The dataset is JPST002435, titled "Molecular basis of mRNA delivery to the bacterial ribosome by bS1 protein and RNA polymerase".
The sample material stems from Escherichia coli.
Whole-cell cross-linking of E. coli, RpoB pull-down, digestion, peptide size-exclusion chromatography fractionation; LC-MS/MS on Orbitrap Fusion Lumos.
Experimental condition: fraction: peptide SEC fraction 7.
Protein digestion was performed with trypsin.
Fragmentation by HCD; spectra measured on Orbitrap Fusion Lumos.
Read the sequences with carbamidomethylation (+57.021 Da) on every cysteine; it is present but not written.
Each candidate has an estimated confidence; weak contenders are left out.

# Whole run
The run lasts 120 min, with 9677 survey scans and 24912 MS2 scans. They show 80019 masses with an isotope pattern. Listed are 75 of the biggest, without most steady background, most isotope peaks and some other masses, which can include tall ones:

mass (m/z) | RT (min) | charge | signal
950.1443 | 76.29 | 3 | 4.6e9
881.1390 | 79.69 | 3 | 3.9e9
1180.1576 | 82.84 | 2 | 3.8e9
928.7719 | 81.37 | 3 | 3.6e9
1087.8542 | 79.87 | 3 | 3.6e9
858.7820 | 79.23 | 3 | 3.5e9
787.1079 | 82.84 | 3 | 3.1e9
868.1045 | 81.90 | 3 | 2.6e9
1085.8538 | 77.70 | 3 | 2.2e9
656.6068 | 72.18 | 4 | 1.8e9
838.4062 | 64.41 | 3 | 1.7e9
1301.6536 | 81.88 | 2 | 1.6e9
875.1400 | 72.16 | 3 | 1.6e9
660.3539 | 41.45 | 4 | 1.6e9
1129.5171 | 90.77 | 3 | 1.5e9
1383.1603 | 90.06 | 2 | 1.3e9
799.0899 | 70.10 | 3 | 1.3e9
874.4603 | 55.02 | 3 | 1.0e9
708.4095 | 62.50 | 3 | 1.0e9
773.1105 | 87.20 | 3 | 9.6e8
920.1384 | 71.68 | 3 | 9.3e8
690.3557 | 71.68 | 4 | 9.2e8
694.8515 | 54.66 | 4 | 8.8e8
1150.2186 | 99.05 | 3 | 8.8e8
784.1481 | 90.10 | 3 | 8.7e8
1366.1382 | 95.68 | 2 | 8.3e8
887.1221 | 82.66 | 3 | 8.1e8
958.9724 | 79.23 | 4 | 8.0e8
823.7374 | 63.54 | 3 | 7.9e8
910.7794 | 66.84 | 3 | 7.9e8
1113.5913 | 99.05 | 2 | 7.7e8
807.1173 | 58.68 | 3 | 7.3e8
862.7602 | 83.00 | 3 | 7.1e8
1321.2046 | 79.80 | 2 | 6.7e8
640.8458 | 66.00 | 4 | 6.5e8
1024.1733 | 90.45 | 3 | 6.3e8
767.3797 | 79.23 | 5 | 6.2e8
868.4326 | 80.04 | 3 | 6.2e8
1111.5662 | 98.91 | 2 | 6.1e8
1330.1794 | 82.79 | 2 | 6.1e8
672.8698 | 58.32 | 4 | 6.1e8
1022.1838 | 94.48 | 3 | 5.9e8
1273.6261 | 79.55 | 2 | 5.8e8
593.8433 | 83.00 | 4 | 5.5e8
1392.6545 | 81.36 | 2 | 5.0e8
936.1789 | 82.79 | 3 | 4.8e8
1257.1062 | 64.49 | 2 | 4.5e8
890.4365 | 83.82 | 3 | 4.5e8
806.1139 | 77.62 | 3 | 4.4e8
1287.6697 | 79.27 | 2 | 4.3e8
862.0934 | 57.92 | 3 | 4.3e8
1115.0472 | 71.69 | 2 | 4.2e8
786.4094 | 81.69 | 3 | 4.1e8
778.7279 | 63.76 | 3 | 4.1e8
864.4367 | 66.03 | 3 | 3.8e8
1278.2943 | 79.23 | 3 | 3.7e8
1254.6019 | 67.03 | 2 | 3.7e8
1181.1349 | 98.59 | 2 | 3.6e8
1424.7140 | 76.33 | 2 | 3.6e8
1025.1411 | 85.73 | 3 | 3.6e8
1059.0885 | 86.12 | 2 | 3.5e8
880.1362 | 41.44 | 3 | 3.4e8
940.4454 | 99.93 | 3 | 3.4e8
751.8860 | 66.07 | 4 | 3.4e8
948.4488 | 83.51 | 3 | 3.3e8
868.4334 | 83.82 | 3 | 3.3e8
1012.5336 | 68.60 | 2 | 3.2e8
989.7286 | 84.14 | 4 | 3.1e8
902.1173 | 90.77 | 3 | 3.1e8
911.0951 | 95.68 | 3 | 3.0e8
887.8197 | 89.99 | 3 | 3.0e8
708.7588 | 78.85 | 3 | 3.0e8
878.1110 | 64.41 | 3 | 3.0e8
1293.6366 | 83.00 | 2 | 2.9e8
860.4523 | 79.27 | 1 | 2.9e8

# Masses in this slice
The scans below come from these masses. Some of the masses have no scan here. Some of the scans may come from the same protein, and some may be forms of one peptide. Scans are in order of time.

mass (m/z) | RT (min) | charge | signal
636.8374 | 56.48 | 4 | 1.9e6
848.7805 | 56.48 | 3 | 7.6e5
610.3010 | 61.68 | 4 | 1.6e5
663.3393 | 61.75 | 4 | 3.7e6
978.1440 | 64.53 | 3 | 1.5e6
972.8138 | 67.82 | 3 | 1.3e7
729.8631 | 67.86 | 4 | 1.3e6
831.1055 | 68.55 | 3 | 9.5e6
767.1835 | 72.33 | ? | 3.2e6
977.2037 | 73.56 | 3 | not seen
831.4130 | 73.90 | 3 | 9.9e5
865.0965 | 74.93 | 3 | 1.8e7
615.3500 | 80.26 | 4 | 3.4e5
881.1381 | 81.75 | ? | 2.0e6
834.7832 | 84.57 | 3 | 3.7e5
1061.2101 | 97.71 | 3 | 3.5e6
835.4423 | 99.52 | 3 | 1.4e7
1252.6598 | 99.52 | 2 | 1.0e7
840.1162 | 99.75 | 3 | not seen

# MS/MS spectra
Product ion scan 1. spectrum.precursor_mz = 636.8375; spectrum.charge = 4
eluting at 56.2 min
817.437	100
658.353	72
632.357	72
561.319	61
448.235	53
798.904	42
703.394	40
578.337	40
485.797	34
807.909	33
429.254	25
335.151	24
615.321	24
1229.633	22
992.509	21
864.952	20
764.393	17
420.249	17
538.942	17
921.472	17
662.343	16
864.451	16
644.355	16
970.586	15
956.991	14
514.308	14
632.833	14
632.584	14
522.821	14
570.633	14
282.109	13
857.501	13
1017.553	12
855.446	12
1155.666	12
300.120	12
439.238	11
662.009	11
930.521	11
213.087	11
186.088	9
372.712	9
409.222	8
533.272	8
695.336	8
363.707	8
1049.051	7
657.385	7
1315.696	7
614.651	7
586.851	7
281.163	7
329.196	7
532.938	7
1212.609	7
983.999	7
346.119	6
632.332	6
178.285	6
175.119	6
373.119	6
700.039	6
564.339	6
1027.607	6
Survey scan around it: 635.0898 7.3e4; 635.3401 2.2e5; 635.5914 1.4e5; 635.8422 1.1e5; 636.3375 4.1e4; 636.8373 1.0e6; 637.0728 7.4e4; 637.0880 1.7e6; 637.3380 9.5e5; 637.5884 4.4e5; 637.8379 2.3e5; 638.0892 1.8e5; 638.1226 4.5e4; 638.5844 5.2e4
Explained peaks:
| m/z | ion |
|---|---|
| 175.119 | y1 |
| 186.088 | int(GQ) |
| 213.087 | int(PD) |
| 281.163 | y4++ |
| 282.109 | int(PDS-H2O) |
| 300.120 | int(PDS) |
| 329.196 | b6++ |
| 335.151 | y2 |
| 346.119 | int(GQC) |
| 363.707 | b7-H2O++ |
| 372.712 | b7++ |
| 373.119 | int(CPD) |
| 409.222 | y7++ |
| 420.249 | b8-H2O++ |
| 429.254 | b8++ |
| 439.238 | b12+++ |
| 448.235 | y3 |
| 485.797 | b9++ |
| 514.308 | b10++ |
| 538.942 | b15+++ |
| 561.319 | y4 |
| 578.337 | b11++ |
| 614.651 | b17+++ |
| 615.321 | y11++ |
| 632.332 | precursor-H2O++++ |
| 632.357 | y5 |
| 632.584 | precursor-NH3++++ |
| 632.833 | precursor-NH3++++ iso1 |
| 657.385 | b6 |
| 658.353 | b12++ |
| 662.009 | b19+++ |
| 662.343 | b19+++ iso1 |
| 695.336 | y12++ |
| 703.394 | y6 |
| 764.393 | b14++ |
| 798.904 | b15-H2O++ |
| 807.909 | b15++ |
| 817.437 | y7 |
| 855.446 | b16-H2O++ |
| 857.501 | b8 |
| 864.451 | b16++ |
| 864.952 | b16++ iso1 |
| 921.472 | b17++ |
| 930.521 | y8 |
| 956.991 | b18++ |
| 970.586 | b9 |
| 983.999 | b19-NH3++ |
| 992.509 | b19++ |
| 1017.553 | y9 |
| 1027.607 | b10 |
| 1049.051 | b20++ |
| 1155.666 | b11 |
| 1212.609 | y11-NH3 |
| 1229.633 | y11 |
| 1315.696 | b12 |
ID: HVLHGISLLGQCPDSINAALICR
Match probability: 0.99
Also possible: none in contention

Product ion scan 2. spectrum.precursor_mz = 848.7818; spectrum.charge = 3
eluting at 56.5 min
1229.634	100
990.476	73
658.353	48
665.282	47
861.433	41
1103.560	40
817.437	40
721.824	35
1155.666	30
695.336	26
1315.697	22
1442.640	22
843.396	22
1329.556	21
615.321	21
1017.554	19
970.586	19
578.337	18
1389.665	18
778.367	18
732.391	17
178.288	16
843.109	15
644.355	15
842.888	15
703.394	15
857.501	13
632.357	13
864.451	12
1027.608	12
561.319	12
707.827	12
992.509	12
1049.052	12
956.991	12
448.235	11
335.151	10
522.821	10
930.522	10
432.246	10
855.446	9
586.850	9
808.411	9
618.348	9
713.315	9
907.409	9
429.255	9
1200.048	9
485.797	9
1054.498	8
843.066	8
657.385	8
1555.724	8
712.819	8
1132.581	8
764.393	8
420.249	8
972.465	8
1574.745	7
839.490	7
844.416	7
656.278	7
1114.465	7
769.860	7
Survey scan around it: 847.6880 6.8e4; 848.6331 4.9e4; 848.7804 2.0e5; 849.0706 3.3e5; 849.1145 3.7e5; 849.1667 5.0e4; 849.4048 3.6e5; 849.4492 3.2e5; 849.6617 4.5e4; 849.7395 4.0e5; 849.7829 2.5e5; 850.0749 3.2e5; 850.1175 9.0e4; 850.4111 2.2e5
Same neutral mass as scan 1, in a different charge state and at about the same time. Shared peaks include that scan's y5, y6, y7, y8, y9, y11, y11++ and y12++.
Explained peaks:
| m/z | ion |
|---|---|
| 335.151 | y2 |
| 420.249 | b8-H2O++ |
| 429.255 | b8++ |
| 448.235 | y3 |
| 485.797 | b9++ |
| 561.319 | y4 |
| 578.337 | b11++ |
| 615.321 | y11++ |
| 632.357 | y5 |
| 657.385 | b6 |
| 658.353 | b12++ |
| 695.336 | y12++ |
| 703.394 | y6 |
| 764.393 | b14++ |
| 817.437 | y7 |
| 839.490 | b8-H2O |
| 843.109 | precursor-NH3+++ |
| 844.416 | y15++ |
| 855.446 | b16-H2O++ |
| 857.501 | b8 |
| 864.451 | b16++ |
| 930.522 | y8 |
| 956.991 | b18++ |
| 970.586 | b9 |
| 992.509 | b19++ |
| 1017.554 | y9 |
| 1027.608 | b10 |
| 1049.052 | b20++ |
| 1132.581 | y10 |
| 1155.666 | b11 |
| 1229.634 | y11 |
| 1315.697 | b12 |
| 1389.665 | y12 |
| 1574.745 | y14 |
ID: HVLHGISLLGQCPDSINAALICR
Match probability: 0.99
Also possible: none in contention

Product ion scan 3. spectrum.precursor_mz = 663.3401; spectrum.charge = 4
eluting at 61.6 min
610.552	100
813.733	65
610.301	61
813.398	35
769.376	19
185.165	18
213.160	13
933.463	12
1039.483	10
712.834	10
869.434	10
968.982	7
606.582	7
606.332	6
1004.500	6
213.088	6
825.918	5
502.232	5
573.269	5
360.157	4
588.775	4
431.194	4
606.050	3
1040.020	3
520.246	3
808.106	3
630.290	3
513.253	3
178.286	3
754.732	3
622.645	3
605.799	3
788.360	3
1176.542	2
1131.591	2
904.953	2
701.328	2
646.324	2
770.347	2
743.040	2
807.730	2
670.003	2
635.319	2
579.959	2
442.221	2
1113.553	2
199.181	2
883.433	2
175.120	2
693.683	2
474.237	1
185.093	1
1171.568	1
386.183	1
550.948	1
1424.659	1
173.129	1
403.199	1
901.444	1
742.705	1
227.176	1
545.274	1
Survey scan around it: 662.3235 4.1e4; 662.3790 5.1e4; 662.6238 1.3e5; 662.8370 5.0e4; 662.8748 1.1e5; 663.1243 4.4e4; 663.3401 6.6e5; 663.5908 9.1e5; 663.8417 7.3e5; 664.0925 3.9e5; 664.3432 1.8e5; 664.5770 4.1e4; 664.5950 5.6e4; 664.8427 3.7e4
Explained peaks:
| m/z | ion |
|---|---|
| 175.120 | y1 |
| 185.165 | a2 |
| 213.160 | b2 |
| 360.157 | int(PDF) |
| 386.183 | int(TFH) |
| 431.194 | int(PDFA) |
| 502.232 | int(PDFAA) |
| 513.253 | y13+++ |
| 520.246 | y9++ |
| 550.948 | y14+++ |
| 573.269 | int(PDFAAA) |
| 579.959 | y15+++ |
| 588.775 | y10++ |
| 610.301 | y23++++ |
| 610.552 | y23++++ iso1 |
| 622.645 | y17+++ |
| 646.324 | y18+++ |
| 670.003 | y19+++ |
| 693.683 | y20+++ |
| 712.834 | y12++ |
| 742.705 | y21+++ |
| 743.040 | y21+++ iso1 |
| 769.376 | y13++ |
| 825.918 | y14++ |
| 869.434 | y15++ |
| 904.953 | y16++ |
| 933.463 | y17++ |
| 968.982 | y18++ |
| 1004.500 | y19++ |
| 1039.483 | y9 |
| 1040.020 | y20++ |
| 1113.553 | y21++ |
| 1176.542 | y10 |
| 1424.659 | y12 |
ID: IVPDFAAAGASIITFHPEASEHVDR
Match probability: 0.99
Also possible: none in contention

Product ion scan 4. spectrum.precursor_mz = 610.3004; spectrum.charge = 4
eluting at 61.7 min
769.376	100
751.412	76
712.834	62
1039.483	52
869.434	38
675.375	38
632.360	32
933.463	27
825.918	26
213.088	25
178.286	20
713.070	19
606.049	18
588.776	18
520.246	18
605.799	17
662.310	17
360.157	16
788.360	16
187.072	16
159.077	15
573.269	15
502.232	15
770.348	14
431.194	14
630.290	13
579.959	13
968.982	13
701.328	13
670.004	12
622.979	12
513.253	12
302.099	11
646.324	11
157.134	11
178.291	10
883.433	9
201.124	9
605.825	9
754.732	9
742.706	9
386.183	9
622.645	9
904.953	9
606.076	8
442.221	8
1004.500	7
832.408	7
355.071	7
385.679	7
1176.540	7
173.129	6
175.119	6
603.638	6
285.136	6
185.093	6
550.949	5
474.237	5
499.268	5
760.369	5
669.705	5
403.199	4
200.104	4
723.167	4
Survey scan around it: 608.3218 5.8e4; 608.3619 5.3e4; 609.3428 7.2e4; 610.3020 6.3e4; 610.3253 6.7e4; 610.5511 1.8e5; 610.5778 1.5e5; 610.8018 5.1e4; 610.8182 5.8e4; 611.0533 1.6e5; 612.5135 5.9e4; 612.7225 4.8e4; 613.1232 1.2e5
Compared with scan 3, the neutral mass is about 212.16 Da lighter. The peaks in common include that scan's y16++, y17++, y17+++, y18++, y18+++, y19++, y19+++ and y21+++.
Explained peaks:
| m/z | ion |
|---|---|
| 159.077 | int(AS) |
| 173.129 | int(SI-CO) |
| 175.119 | y1 |
| 185.093 | a2 |
| 200.104 | int(AAG) |
| 201.124 | int(SI) |
| 213.088 | b2 |
| 285.136 | int(FH) |
| 360.157 | b3 |
| 386.183 | int(TFH) |
| 403.199 | a4 |
| 431.194 | b4 |
| 474.237 | a5 |
| 499.268 | int(ITFH) |
| 502.232 | b5 |
| 513.253 | y13+++ |
| 520.246 | y9++ |
| 550.949 | y14+++ |
| 573.269 | b6 |
| 579.959 | y15+++ |
| 588.776 | y10++ |
| 603.638 | y16+++ |
| 605.799 | precursor-H2O++++ |
| 606.049 | precursor-NH3++++ |
| 622.645 | y17+++ |
| 622.979 | y17+++ iso1 |
| 630.290 | b7 |
| 646.324 | y18+++ |
| 662.310 | y11++ |
| 670.004 | y19+++ |
| 701.328 | b8 |
| 712.834 | y12++ |
| 742.706 | y21+++ |
| 760.369 | y13-H2O++ |
| 769.376 | y13++ |
| 770.348 | b9-H2O |
| 788.360 | b9 |
| 825.918 | y14++ |
| 869.434 | y15++ |
| 883.433 | b10-H2O |
| 904.953 | y16++ |
| 933.463 | y17++ |
| 968.982 | y18++ |
| 1004.500 | y19++ |
| 1039.483 | y9 |
| 1176.540 | y10 |
ID: PDFAAAGASIITFHPEASEHVDR
Match probability: 0.99
Also possible: none in contention

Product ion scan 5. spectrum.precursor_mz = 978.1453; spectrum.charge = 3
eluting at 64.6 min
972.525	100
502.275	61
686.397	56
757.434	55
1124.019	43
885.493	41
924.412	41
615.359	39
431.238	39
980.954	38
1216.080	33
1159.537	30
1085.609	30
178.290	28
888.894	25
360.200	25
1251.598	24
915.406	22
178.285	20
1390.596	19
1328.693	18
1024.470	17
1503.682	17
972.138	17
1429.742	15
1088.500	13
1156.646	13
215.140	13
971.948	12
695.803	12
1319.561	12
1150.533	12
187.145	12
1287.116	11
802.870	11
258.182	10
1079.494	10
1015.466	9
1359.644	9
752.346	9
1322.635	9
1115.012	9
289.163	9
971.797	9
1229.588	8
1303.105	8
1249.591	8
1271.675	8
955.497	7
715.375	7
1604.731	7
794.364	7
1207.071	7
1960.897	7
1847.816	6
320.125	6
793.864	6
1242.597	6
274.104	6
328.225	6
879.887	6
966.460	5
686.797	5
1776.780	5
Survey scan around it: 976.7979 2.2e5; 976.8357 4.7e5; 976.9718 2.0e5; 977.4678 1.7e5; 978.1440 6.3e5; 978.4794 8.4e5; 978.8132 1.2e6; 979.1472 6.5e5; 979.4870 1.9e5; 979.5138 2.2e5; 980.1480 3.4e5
Explained peaks:
| m/z | ion |
|---|---|
| 187.145 | a2 |
| 215.140 | b2 |
| 274.104 | int(TGD) |
| 289.163 | y2 |
| 328.225 | b3 |
| 360.200 | y3 |
| 431.238 | y4 |
| 502.275 | y5 |
| 615.359 | y6 |
| 686.397 | y7 |
| 686.797 | b12-H2O++ |
| 695.803 | b12++ |
| 715.375 | y15++ |
| 752.346 | b13++ |
| 757.434 | y8 |
| 793.864 | b14-H2O++ |
| 794.364 | b14-H2O++ iso1 |
| 802.870 | b14++ |
| 879.887 | b16-H2O++ |
| 885.493 | y9 |
| 888.894 | b16++ |
| 915.406 | b17-H2O++ |
| 924.412 | b17++ |
| 955.497 | y10-NH3 |
| 971.948 | b18-H2O++ |
| 972.138 | precursor-H2O+++ |
| 972.525 | y10 |
| 980.954 | b18++ |
| 1015.466 | b19-H2O++ |
| 1024.470 | b19++ |
| 1079.494 | b20-H2O++ |
| 1085.609 | y11 |
| 1088.500 | b20++ |
| 1115.012 | b21-H2O++ |
| 1124.019 | b21++ |
| 1150.533 | b22-H2O++ |
| 1156.646 | y12 |
| 1159.537 | b22++ |
| 1207.071 | b23-H2O++ |
| 1216.080 | b23++ |
| 1229.588 | y24++ |
| 1242.597 | b24-H2O++ |
| 1251.598 | b24++ |
| 1271.675 | y13 |
| 1287.116 | b25++ |
| 1303.105 | y25++ |
| 1319.561 | b11 |
| 1322.635 | b26++ |
| 1328.693 | y14 |
| 1359.644 | y26++ |
| 1390.596 | b12 |
| 1429.742 | y15 |
| 1503.682 | b13 |
| 1604.731 | b14 |
| 1776.780 | b16 |
| 1847.816 | b17 |
| 1960.897 | b18 |
ID: TLLM(ox)DEQDHGYALTGDALSQAAIAAANR
Match probability: 0.99
Also possible: none in contention

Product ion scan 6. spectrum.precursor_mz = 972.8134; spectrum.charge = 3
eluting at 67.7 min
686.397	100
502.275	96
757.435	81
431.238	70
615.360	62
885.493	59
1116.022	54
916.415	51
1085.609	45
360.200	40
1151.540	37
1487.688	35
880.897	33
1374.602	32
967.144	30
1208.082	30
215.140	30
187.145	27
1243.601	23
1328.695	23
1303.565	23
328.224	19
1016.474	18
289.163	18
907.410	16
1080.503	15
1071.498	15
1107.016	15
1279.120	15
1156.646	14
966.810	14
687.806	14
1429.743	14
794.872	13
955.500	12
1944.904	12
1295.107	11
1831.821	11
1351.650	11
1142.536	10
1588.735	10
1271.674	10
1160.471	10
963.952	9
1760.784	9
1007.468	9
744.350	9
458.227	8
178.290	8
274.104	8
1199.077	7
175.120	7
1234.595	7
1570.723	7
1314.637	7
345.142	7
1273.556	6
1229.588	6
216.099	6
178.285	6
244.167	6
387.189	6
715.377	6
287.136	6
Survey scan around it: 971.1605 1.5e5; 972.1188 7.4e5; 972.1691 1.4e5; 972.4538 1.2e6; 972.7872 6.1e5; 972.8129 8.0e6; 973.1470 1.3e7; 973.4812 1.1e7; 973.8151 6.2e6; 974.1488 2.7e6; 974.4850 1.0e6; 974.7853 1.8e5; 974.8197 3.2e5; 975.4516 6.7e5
Against scan 5, this peptide measures about 16.00 Da lighter. Shared peaks include scan 5's y9, y11, y12, y13, y14, y15, y15++ and y24++. Shifted by that mass, divided by the ion's charge: scan 5's b11 to 1303.565, b12 to 1374.602, b12++ to 687.806, b13 to 1487.688, b13++ to 744.350.
Explained peaks:
| m/z | ion |
|---|---|
| 175.120 | y1 |
| 187.145 | a2 |
| 215.140 | b2 |
| 216.099 | int(SQ) |
| 274.104 | int(TGD) |
| 287.136 | int(SQA) |
| 289.163 | y2 |
| 328.224 | b3 |
| 345.142 | int(TGDA) |
| 360.200 | y3 |
| 387.189 | int(LTGD) |
| 431.238 | y4 |
| 502.275 | y5 |
| 615.360 | y6 |
| 686.397 | y7 |
| 687.806 | b12++ |
| 715.377 | y15++ |
| 744.350 | b13++ |
| 757.435 | y8 |
| 794.872 | b14++ |
| 880.897 | b16++ |
| 885.493 | y9 |
| 907.410 | b17-H2O++ |
| 916.415 | b17++ |
| 955.500 | y10-NH3 |
| 963.952 | b18-H2O++ |
| 966.810 | precursor-H2O+++ |
| 967.144 | precursor-NH3+++ |
| 1007.468 | b19-H2O++ |
| 1016.474 | b19++ |
| 1071.498 | b20-H2O++ |
| 1080.503 | b20++ |
| 1085.609 | y11 |
| 1107.016 | b21-H2O++ |
| 1116.022 | b21++ |
| 1142.536 | b22-H2O++ |
| 1151.540 | b22++ |
| 1156.646 | y12 |
| 1199.077 | b23-H2O++ |
| 1208.082 | b23++ |
| 1229.588 | y24++ |
| 1234.595 | b24-H2O++ |
| 1243.601 | b24++ |
| 1271.674 | y13 |
| 1279.120 | b25++ |
| 1295.107 | y25++ |
| 1303.565 | b11 |
| 1314.637 | b26++ |
| 1328.695 | y14 |
| 1351.650 | y26++ |
| 1374.602 | b12 |
| 1429.743 | y15 |
| 1487.688 | b13 |
| 1570.723 | b14-H2O |
| 1588.735 | b14 |
| 1760.784 | b16 |
| 1831.821 | b17 |
| 1944.904 | b18 |
ID: TLLMDEQDHGYALTGDALSQAAIAAANR
Match probability: 0.99
Also possible: none in contention

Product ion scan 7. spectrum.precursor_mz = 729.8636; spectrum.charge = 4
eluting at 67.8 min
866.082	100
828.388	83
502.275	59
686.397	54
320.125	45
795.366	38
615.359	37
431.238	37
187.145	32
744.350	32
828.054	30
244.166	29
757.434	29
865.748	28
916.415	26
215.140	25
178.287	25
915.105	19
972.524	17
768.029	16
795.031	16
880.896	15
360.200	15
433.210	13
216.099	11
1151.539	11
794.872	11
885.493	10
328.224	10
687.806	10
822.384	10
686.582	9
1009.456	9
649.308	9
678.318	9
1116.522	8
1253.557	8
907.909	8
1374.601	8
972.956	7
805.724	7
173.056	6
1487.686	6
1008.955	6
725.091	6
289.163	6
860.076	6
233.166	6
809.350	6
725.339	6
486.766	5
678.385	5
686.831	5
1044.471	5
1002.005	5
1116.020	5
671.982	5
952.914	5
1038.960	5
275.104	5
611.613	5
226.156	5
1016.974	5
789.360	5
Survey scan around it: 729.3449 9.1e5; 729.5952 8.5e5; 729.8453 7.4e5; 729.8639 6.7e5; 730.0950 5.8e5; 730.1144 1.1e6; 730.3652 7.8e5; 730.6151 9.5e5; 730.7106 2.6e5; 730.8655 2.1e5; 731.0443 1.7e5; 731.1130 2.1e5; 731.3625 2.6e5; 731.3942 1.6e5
The same neutral mass as scan 6, in a different charge state and at about the same time. Shared peaks include that scan's y2, y3, y4, y5, y6, y7, y8 and y9.
Explained peaks:
| m/z | ion |
|---|---|
| 173.056 | int(GD) |
| 187.145 | a2 |
| 215.140 | b2 |
| 216.099 | int(SQ) |
| 289.163 | y2 |
| 328.224 | b3 |
| 360.200 | y3 |
| 431.238 | y4 |
| 486.766 | y10++ |
| 502.275 | y5 |
| 615.359 | y6 |
| 686.397 | y7 |
| 687.806 | b12++ |
| 744.350 | b13++ |
| 757.434 | y8 |
| 794.872 | b14++ |
| 880.896 | b16++ |
| 885.493 | y9 |
| 907.909 | b17-NH3++ |
| 916.415 | b17++ |
| 972.524 | y10 |
| 972.956 | b18++ |
| 1116.020 | b21++ |
| 1116.522 | b21++ iso1 |
| 1151.539 | b22++ |
| 1374.601 | b12 |
| 1487.686 | b13 |
ID: TLLMDEQDHGYALTGDALSQAAIAAANR
Match probability: 0.99
Also possible: none in contention

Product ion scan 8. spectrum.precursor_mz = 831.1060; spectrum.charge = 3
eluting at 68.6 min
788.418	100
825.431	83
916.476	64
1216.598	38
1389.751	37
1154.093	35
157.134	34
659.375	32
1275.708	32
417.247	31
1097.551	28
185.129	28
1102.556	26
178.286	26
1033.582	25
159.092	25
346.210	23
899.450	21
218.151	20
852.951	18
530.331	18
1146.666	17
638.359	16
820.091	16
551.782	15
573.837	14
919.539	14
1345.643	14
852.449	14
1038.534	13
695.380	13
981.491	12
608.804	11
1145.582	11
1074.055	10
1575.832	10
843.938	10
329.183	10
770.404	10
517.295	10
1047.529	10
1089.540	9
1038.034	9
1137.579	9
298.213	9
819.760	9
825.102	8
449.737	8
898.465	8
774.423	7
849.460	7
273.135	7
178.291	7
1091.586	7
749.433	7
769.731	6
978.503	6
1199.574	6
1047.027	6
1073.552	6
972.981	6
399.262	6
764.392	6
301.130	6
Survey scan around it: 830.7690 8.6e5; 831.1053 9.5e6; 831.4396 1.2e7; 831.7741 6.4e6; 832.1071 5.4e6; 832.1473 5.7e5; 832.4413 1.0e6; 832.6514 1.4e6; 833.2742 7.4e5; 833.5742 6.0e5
Explained peaks:
| m/z | ion |
|---|---|
| 157.134 | a2 |
| 159.092 | W immonium |
| 185.129 | b2 |
| 218.151 | y2 |
| 273.135 | int(NW-CO) |
| 298.213 | b3 |
| 301.130 | int(NW) |
| 329.183 | y3-NH3 |
| 346.210 | y3 |
| 399.262 | b4 |
| 417.247 | y4 |
| 449.737 | y8-H2O++ |
| 517.295 | b10++ |
| 530.331 | y5 |
| 551.782 | y9++ |
| 573.837 | b11++ |
| 608.804 | y10++ |
| 638.359 | b12++ |
| 659.375 | y6 |
| 695.380 | b13++ |
| 749.433 | b7 |
| 769.731 | y20+++ |
| 770.404 | y7-H2O |
| 788.418 | y7 |
| 825.102 | precursor-H2O+++ |
| 825.431 | precursor-NH3+++ |
| 843.938 | b15-NH3++ |
| 852.449 | b15++ |
| 852.951 | b15++ iso1 |
| 898.465 | y8-H2O |
| 899.450 | y8-NH3 |
| 916.476 | y8 |
| 919.539 | b9 |
| 972.981 | b17-NH3++ |
| 981.491 | b17++ |
| 1033.582 | b10 |
| 1038.034 | b18++ |
| 1038.534 | b18++ iso1 |
| 1047.027 | y18++ |
| 1047.529 | y18++ iso1 |
| 1073.552 | b19++ |
| 1074.055 | b19++ iso1 |
| 1097.551 | y19++ |
| 1102.556 | y9 |
| 1137.579 | b20++ |
| 1145.582 | y20-NH3++ |
| 1146.666 | b11 |
| 1154.093 | y20++ |
| 1199.574 | y10-NH3 |
| 1216.598 | y10 |
| 1275.708 | b12 |
| 1345.643 | y11 |
| 1389.751 | b13 |
| 1575.832 | b14 |
ID: ALLTNVHGLNLENWQEELAQAK
Match probability: 0.99
Also possible: none in contention

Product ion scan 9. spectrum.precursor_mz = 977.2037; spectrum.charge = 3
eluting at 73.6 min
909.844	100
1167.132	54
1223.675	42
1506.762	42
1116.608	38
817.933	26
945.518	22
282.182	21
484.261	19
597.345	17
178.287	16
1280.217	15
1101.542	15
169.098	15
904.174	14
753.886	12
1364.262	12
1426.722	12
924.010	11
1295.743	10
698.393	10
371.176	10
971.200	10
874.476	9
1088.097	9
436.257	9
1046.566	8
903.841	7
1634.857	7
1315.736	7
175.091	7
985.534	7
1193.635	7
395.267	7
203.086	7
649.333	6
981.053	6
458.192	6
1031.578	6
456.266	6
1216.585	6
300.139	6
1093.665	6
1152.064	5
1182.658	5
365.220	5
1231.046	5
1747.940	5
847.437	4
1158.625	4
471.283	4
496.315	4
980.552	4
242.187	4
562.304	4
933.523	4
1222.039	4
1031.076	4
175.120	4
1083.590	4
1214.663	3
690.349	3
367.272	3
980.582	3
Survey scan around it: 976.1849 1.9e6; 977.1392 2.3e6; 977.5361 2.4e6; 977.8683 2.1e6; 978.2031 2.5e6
Explained peaks:
| m/z | ion |
|---|---|
| 169.098 | int(AP) |
| 175.091 | a2 |
| 203.086 | b2 |
| 242.187 | int(IK) |
| 282.182 | int(PAL) |
| 300.139 | b3 |
| 365.220 | y3 |
| 371.176 | b4 |
| 395.267 | int(PALL) |
| 436.257 | y4 |
| 456.266 | a5 |
| 484.261 | b5 |
| 496.315 | int(PALLT) |
| 597.345 | b6 |
| 698.393 | b7 |
| 753.886 | y14++ |
| 817.933 | y15++ |
| 874.476 | y16++ |
| 909.844 | y26+++ |
| 924.010 | y17++ |
| 933.523 | b18-H2O++ |
| 945.518 | y9 |
| 971.200 | precursor-H2O+++ |
| 980.552 | y18++ |
| 981.053 | y18++ iso1 |
| 1031.076 | y19++ |
| 1031.578 | y19++ iso1 |
| 1046.566 | y10 |
| 1083.590 | b11 |
| 1088.097 | y20++ |
| 1116.608 | y21++ |
| 1158.625 | y22-NH3++ |
| 1167.132 | y22++ |
| 1182.658 | b12 |
| 1193.635 | y11 |
| 1214.663 | y23-H2O++ |
| 1223.675 | y23++ |
| 1280.217 | y24++ |
| 1295.743 | b13 |
| 1315.736 | y25++ |
| 1364.262 | y26++ |
| 1506.762 | y14 |
| 1634.857 | y15 |
| 1747.940 | y16 |
ID: MAPALLTGNTIVIKPSEFTPNNAIAFAK
Match probability: 0.99
Also possible: none in contention

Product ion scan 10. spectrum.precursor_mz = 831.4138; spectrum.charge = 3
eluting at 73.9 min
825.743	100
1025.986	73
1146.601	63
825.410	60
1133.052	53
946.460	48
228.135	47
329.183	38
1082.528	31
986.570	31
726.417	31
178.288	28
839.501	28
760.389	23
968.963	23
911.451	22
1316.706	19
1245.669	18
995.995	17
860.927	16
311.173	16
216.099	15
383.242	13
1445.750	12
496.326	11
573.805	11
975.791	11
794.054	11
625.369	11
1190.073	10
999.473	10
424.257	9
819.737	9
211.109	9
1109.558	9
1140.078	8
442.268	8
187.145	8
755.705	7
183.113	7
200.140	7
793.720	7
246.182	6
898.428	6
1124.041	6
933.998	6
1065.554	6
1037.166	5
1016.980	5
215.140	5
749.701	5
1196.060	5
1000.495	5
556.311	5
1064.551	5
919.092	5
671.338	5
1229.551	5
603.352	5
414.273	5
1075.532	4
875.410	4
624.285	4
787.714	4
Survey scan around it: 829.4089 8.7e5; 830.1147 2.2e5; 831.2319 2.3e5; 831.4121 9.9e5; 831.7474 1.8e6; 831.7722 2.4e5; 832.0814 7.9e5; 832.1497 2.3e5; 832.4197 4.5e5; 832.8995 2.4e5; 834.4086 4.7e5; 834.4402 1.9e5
Explained peaks:
| m/z | ion |
|---|---|
| 187.145 | int(TL-CO) |
| 200.140 | a2 |
| 211.109 | b2-NH3 |
| 215.140 | int(TL) |
| 216.099 | int(NT) |
| 228.135 | b2 |
| 246.182 | y2 |
| 311.173 | b3-H2O |
| 329.183 | b3 |
| 383.242 | y3 |
| 414.273 | a4 |
| 424.257 | b4-H2O |
| 442.268 | b4 |
| 496.326 | y4 |
| 556.311 | b5 |
| 573.805 | y9++ |
| 625.369 | y5 |
| 671.338 | b6 |
| 726.417 | y6 |
| 755.705 | y20+++ |
| 793.720 | y21+++ |
| 794.054 | y21+++ iso1 |
| 825.410 | precursor-H2O+++ |
| 825.743 | precursor-NH3+++ |
| 839.501 | y7 |
| 860.927 | y15++ |
| 898.428 | b9-H2O |
| 911.451 | y16++ |
| 968.963 | y17++ |
| 986.570 | y8 |
| 1016.980 | y18-H2O++ |
| 1025.986 | y18++ |
| 1082.528 | y19++ |
| 1133.052 | y20++ |
| 1146.601 | y9 |
| 1190.073 | y21++ |
| 1229.551 | b12-H2O |
| 1245.669 | y10 |
| 1316.706 | y11 |
| 1445.750 | y12 |
ID: INTLNDTGSMEAVCFLTELHVK
Match probability: 0.99
Also possible: none in contention

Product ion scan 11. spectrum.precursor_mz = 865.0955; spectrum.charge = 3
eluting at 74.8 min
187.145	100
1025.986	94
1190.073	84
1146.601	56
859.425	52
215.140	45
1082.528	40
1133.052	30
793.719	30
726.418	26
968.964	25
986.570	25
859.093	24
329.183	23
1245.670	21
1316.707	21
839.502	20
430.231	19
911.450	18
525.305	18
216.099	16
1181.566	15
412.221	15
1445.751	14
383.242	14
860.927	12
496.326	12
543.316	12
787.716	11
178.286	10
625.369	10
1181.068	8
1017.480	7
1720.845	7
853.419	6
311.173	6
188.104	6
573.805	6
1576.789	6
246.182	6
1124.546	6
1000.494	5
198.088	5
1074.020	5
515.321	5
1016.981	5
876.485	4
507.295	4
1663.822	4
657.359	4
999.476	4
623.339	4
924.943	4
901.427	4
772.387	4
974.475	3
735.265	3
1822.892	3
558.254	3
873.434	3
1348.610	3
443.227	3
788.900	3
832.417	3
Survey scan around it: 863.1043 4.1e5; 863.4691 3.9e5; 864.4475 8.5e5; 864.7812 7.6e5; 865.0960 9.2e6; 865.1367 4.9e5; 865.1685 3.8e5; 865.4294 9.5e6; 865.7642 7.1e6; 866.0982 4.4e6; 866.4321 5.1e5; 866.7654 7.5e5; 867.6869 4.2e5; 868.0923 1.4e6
Compared with scan 10, the neutral mass is about 101.05 Da heavier. Shared peaks include that scan's y15++, y16++, y17++, y18++, y19++, y20++, y21++ and y21+++. Moved by the same mass: that scan's b2 to 329.183 (b3 here), b3 to 430.231 (b4 here), b4 to 543.316 (b5 here), b5 to 657.359 (b6 here), b6 to 772.387 (b7 here).
Explained peaks:
| m/z | ion |
|---|---|
| 187.145 | a2 |
| 188.104 | int(NT-CO) |
| 198.088 | int(NT-H2O) |
| 215.140 | b2 |
| 216.099 | int(NT) |
| 246.182 | y2 |
| 311.173 | b3-H2O |
| 329.183 | b3 |
| 383.242 | y3 |
| 412.221 | b4-H2O |
| 430.231 | b4 |
| 443.227 | int(NTLN) |
| 496.326 | y4 |
| 515.321 | a5 |
| 525.305 | b5-H2O |
| 543.316 | b5 |
| 573.805 | y9++ |
| 623.339 | y10++ |
| 625.369 | y5 |
| 657.359 | b6 |
| 726.418 | y6 |
| 772.387 | b7 |
| 788.900 | y13++ |
| 793.719 | y21+++ |
| 832.417 | y14++ |
| 839.502 | y7 |
| 859.093 | precursor-H2O+++ |
| 859.425 | precursor-NH3+++ |
| 860.927 | y15++ |
| 873.434 | b8 |
| 911.450 | y16++ |
| 968.964 | y17++ |
| 986.570 | y8 |
| 999.476 | b10-H2O |
| 1016.981 | y18-H2O++ |
| 1017.480 | b10 |
| 1025.986 | y18++ |
| 1074.020 | y19-NH3++ |
| 1082.528 | y19++ |
| 1124.546 | y20-NH3++ |
| 1133.052 | y20++ |
| 1146.601 | y9 |
| 1181.068 | y21-H2O++ |
| 1181.566 | y21-NH3++ |
| 1190.073 | y21++ |
| 1245.670 | y10 |
| 1316.707 | y11 |
| 1348.610 | b13 |
| 1445.751 | y12 |
| 1576.789 | y13 |
| 1663.822 | y14 |
| 1720.845 | y15 |
ID: TINTLNDTGSMEAVCFLTELHVK
Match probability: 0.99
Also possible: none in contention

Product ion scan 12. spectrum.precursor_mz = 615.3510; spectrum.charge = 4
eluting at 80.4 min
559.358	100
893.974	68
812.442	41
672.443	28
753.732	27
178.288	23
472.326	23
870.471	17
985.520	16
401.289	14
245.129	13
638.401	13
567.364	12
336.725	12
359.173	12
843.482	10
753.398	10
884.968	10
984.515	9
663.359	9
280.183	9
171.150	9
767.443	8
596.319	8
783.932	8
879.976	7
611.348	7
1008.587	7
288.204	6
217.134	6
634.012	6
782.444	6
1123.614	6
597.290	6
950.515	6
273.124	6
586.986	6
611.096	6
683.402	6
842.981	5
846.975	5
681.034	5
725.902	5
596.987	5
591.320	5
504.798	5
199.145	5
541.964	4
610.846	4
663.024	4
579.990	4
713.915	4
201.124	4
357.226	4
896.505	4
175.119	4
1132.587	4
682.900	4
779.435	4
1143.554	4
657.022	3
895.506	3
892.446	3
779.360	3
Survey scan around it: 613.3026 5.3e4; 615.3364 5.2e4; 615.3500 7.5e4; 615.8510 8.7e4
Explained peaks:
| m/z | ion |
|---|---|
| 175.119 | y1 |
| 201.124 | int(LS) |
| 280.183 | y5++ |
| 288.204 | y2 |
| 336.725 | y6++ |
| 357.226 | b3 |
| 401.289 | y3 |
| 472.326 | y4 |
| 504.798 | b9++ |
| 541.964 | b15+++ |
| 559.358 | y5 |
| 567.364 | b5 |
| 596.319 | b16+++ |
| 610.846 | precursor-H2O++++ |
| 611.096 | precursor-NH3++++ |
| 611.348 | precursor-NH3++++ iso1 |
| 634.012 | b17+++ |
| 638.401 | b6 |
| 663.024 | b18+++ |
| 663.359 | b18+++ iso1 |
| 672.443 | y6 |
| 682.900 | b12++ |
| 683.402 | b12++ iso1 |
| 725.902 | y13++ |
| 767.443 | b7 |
| 782.444 | y14++ |
| 783.932 | b14++ |
| 812.442 | b15++ |
| 884.968 | b16-H2O++ |
| 893.974 | b16++ |
| 895.506 | b8 |
| 896.505 | b8 iso1 |
| 950.515 | b17++ |
| 985.520 | b18-NH3++ |
| 1008.587 | b9 |
| 1123.614 | b10 |
ID: RLSPIAEQLDKISDGYISALLR
Match probability: 0.99
Also possible: none in contention

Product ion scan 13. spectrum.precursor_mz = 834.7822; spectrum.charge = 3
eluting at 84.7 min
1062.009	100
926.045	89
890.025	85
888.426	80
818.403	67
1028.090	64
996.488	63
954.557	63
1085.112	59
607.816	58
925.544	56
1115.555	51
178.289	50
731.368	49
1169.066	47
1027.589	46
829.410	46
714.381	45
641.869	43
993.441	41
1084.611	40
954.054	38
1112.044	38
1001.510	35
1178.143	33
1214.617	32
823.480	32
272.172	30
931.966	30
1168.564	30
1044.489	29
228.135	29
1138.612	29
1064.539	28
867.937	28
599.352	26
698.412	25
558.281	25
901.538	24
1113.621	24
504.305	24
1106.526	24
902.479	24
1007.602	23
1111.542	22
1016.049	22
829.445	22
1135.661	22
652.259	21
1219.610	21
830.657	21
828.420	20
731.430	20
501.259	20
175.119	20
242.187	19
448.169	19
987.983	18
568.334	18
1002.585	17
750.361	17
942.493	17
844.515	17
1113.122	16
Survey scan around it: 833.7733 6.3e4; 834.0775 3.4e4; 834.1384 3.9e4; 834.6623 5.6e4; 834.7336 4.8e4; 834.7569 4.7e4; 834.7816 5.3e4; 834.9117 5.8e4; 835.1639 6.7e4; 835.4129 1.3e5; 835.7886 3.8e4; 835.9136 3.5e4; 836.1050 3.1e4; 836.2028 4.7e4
Explained peaks:
| m/z | ion |
|---|---|
| 448.169 | y4 |
| 504.305 | b11++ |
| 568.334 | b12++ |
| 641.869 | b13++ |
| 652.259 | y6 |
| 698.412 | b14++ |
| 823.480 | b9 |
| 890.025 | b17++ |
| 925.544 | b18++ |
| 926.045 | b18++ iso1 |
| 954.054 | b19++ |
| 954.557 | b19++ iso1 |
| 993.441 | y9 |
| 1007.602 | b11 |
| 1027.589 | b20++ |
| 1028.090 | b20++ iso1 |
| 1084.611 | b21++ |
| 1085.112 | b21++ iso1 |
| 1106.526 | y10 |
| 1113.122 | b22++ |
| 1113.621 | b22++ iso1 |
| 1135.661 | b12 |
| 1178.143 | y22-H2O++ |
| 1219.610 | y11 |
ID: GATGRPVALLAQFLLNRAGFNGEE picked at isotope +1
Match probability: 0.99
Also possible: none in contention

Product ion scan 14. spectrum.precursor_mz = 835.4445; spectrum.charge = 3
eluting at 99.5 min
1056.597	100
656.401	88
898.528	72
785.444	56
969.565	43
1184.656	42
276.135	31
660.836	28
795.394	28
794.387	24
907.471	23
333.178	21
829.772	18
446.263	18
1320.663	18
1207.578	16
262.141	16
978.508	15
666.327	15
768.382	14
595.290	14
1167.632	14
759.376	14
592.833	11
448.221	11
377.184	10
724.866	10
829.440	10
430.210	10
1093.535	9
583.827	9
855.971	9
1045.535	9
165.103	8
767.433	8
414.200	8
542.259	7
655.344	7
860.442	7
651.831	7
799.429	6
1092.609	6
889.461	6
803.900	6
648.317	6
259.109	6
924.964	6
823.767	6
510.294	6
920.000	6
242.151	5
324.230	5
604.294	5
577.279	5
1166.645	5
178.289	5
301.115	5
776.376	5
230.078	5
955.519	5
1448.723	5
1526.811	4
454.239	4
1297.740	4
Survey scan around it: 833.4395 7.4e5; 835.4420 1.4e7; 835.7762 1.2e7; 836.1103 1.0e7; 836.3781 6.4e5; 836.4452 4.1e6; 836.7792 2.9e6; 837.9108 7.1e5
Explained peaks:
| m/z | ion |
|---|---|
| 230.078 | int(DN) |
| 242.151 | int(QL) |
| 259.109 | b2-NH3 |
| 262.141 | y2 |
| 276.135 | b2 |
| 301.115 | int(ADN) |
| 324.230 | int(PIL) |
| 333.178 | y3 |
| 377.184 | b3 |
| 414.200 | int(LADN) |
| 430.210 | b4-H2O |
| 446.263 | y4 |
| 448.221 | b4 |
| 510.294 | int(PILAD) |
| 577.279 | b5-H2O |
| 583.827 | y11-H2O++ |
| 592.833 | y11++ |
| 595.290 | b5 |
| 648.317 | b6-H2O |
| 656.401 | y6 |
| 666.327 | b6 |
| 767.433 | y7-H2O |
| 776.376 | b7-H2O |
| 785.444 | y7 |
| 794.387 | b7 |
| 799.429 | y15++ |
| 829.440 | precursor-H2O+++ |
| 829.772 | precursor-NH3+++ |
| 855.971 | y16++ |
| 889.461 | b8-H2O |
| 898.528 | y8 |
| 907.471 | b8 |
| 920.000 | y17++ |
| 955.519 | y18++ |
| 969.565 | y9 |
| 978.508 | b9 |
| 1056.597 | y10 |
| 1093.535 | b10 |
| 1166.645 | y11-H2O |
| 1167.632 | y11-NH3 |
| 1184.656 | y11 |
| 1207.578 | b11 |
| 1297.740 | y12 |
| 1320.663 | b12 |
| 1448.723 | b13 |
| 1526.811 | y14 |
ID: FQTAFAQLADNLQSALEPILADK
Match probability: 0.99
Also possible: none in contention

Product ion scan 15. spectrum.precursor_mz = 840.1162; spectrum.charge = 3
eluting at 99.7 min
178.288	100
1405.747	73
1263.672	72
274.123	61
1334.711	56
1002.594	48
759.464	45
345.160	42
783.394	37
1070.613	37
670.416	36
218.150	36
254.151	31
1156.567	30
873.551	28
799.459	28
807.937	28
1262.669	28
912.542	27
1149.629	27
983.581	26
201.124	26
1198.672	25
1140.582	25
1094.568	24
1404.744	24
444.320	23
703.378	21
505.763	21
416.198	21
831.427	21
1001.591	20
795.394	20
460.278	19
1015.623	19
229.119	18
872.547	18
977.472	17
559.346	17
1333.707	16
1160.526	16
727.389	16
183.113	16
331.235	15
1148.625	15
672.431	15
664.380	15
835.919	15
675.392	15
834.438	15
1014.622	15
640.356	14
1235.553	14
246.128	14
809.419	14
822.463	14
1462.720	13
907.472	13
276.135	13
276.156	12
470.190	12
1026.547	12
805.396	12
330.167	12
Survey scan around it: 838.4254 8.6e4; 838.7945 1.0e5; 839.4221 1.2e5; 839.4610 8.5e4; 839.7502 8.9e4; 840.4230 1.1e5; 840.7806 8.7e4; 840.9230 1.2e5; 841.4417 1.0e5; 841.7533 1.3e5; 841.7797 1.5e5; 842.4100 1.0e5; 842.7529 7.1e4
Explained peaks: no assignments
ID: no reliable match

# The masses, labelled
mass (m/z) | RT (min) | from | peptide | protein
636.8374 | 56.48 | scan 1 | HVLHGISLLGQCPDSINAALICR | thrA
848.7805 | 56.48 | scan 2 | HVLHGISLLGQCPDSINAALICR | thrA
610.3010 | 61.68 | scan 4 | PDFAAAGASIITFHPEASEHVDR | rpe
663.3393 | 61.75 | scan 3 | IVPDFAAAGASIITFHPEASEHVDR | rpe
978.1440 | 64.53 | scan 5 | TLLM(ox)DEQDHGYALTGDALSQAAIAAANR | cdd
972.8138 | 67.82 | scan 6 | TLLMDEQDHGYALTGDALSQAAIAAANR | cdd
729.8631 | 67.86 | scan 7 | TLLMDEQDHGYALTGDALSQAAIAAANR | cdd
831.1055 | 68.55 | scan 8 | ALLTNVHGLNLENWQEELAQAK | thrA
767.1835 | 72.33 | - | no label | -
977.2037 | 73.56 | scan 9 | MAPALLTGNTIVIKPSEFTPNNAIAFAK | aldA
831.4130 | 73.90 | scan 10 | INTLNDTGSMEAVCFLTELHVK | pepA
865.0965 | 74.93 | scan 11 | TINTLNDTGSMEAVCFLTELHVK | pepA
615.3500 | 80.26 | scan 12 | RLSPIAEQLDKISDGYISALLR | pepA
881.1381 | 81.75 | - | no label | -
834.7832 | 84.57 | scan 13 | GATGRPVALLAQFLLNRAGFNGEE picked at isotope +1 | pepA
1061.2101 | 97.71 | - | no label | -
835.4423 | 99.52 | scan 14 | FQTAFAQLADNLQSALEPILADK | cdd
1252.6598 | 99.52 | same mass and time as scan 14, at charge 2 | FQTAFAQLADNLQSALEPILADK | cdd
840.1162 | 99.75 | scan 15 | no label | -

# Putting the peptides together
- Scans 1, 2 and 8: 2 peptides of Bifunctional aspartokinase/homoserine dehydrogenase 1 (thrA, P00561). These scans cover residues 103-125 and 508-529 of its 820 residues.
- Scans 3 and 4: 2 peptides of Ribulose-phosphate 3-epimerase (rpe, P0AG09). These scans cover residues 77-101 of its 225 residues.
- Scans 5, 6, 7 and 14: 2 peptides of Cytidine deaminase (cdd, Q8X648). These scans cover residues 5-27 and 174-201 of its 294 residues.
- Scans 10, 11, 12 and 13: 4 peptides of Cytosol aminopeptidase (pepA, P68768). These scans cover residues 27-48, 96-118 and 480-503 of its 503 residues.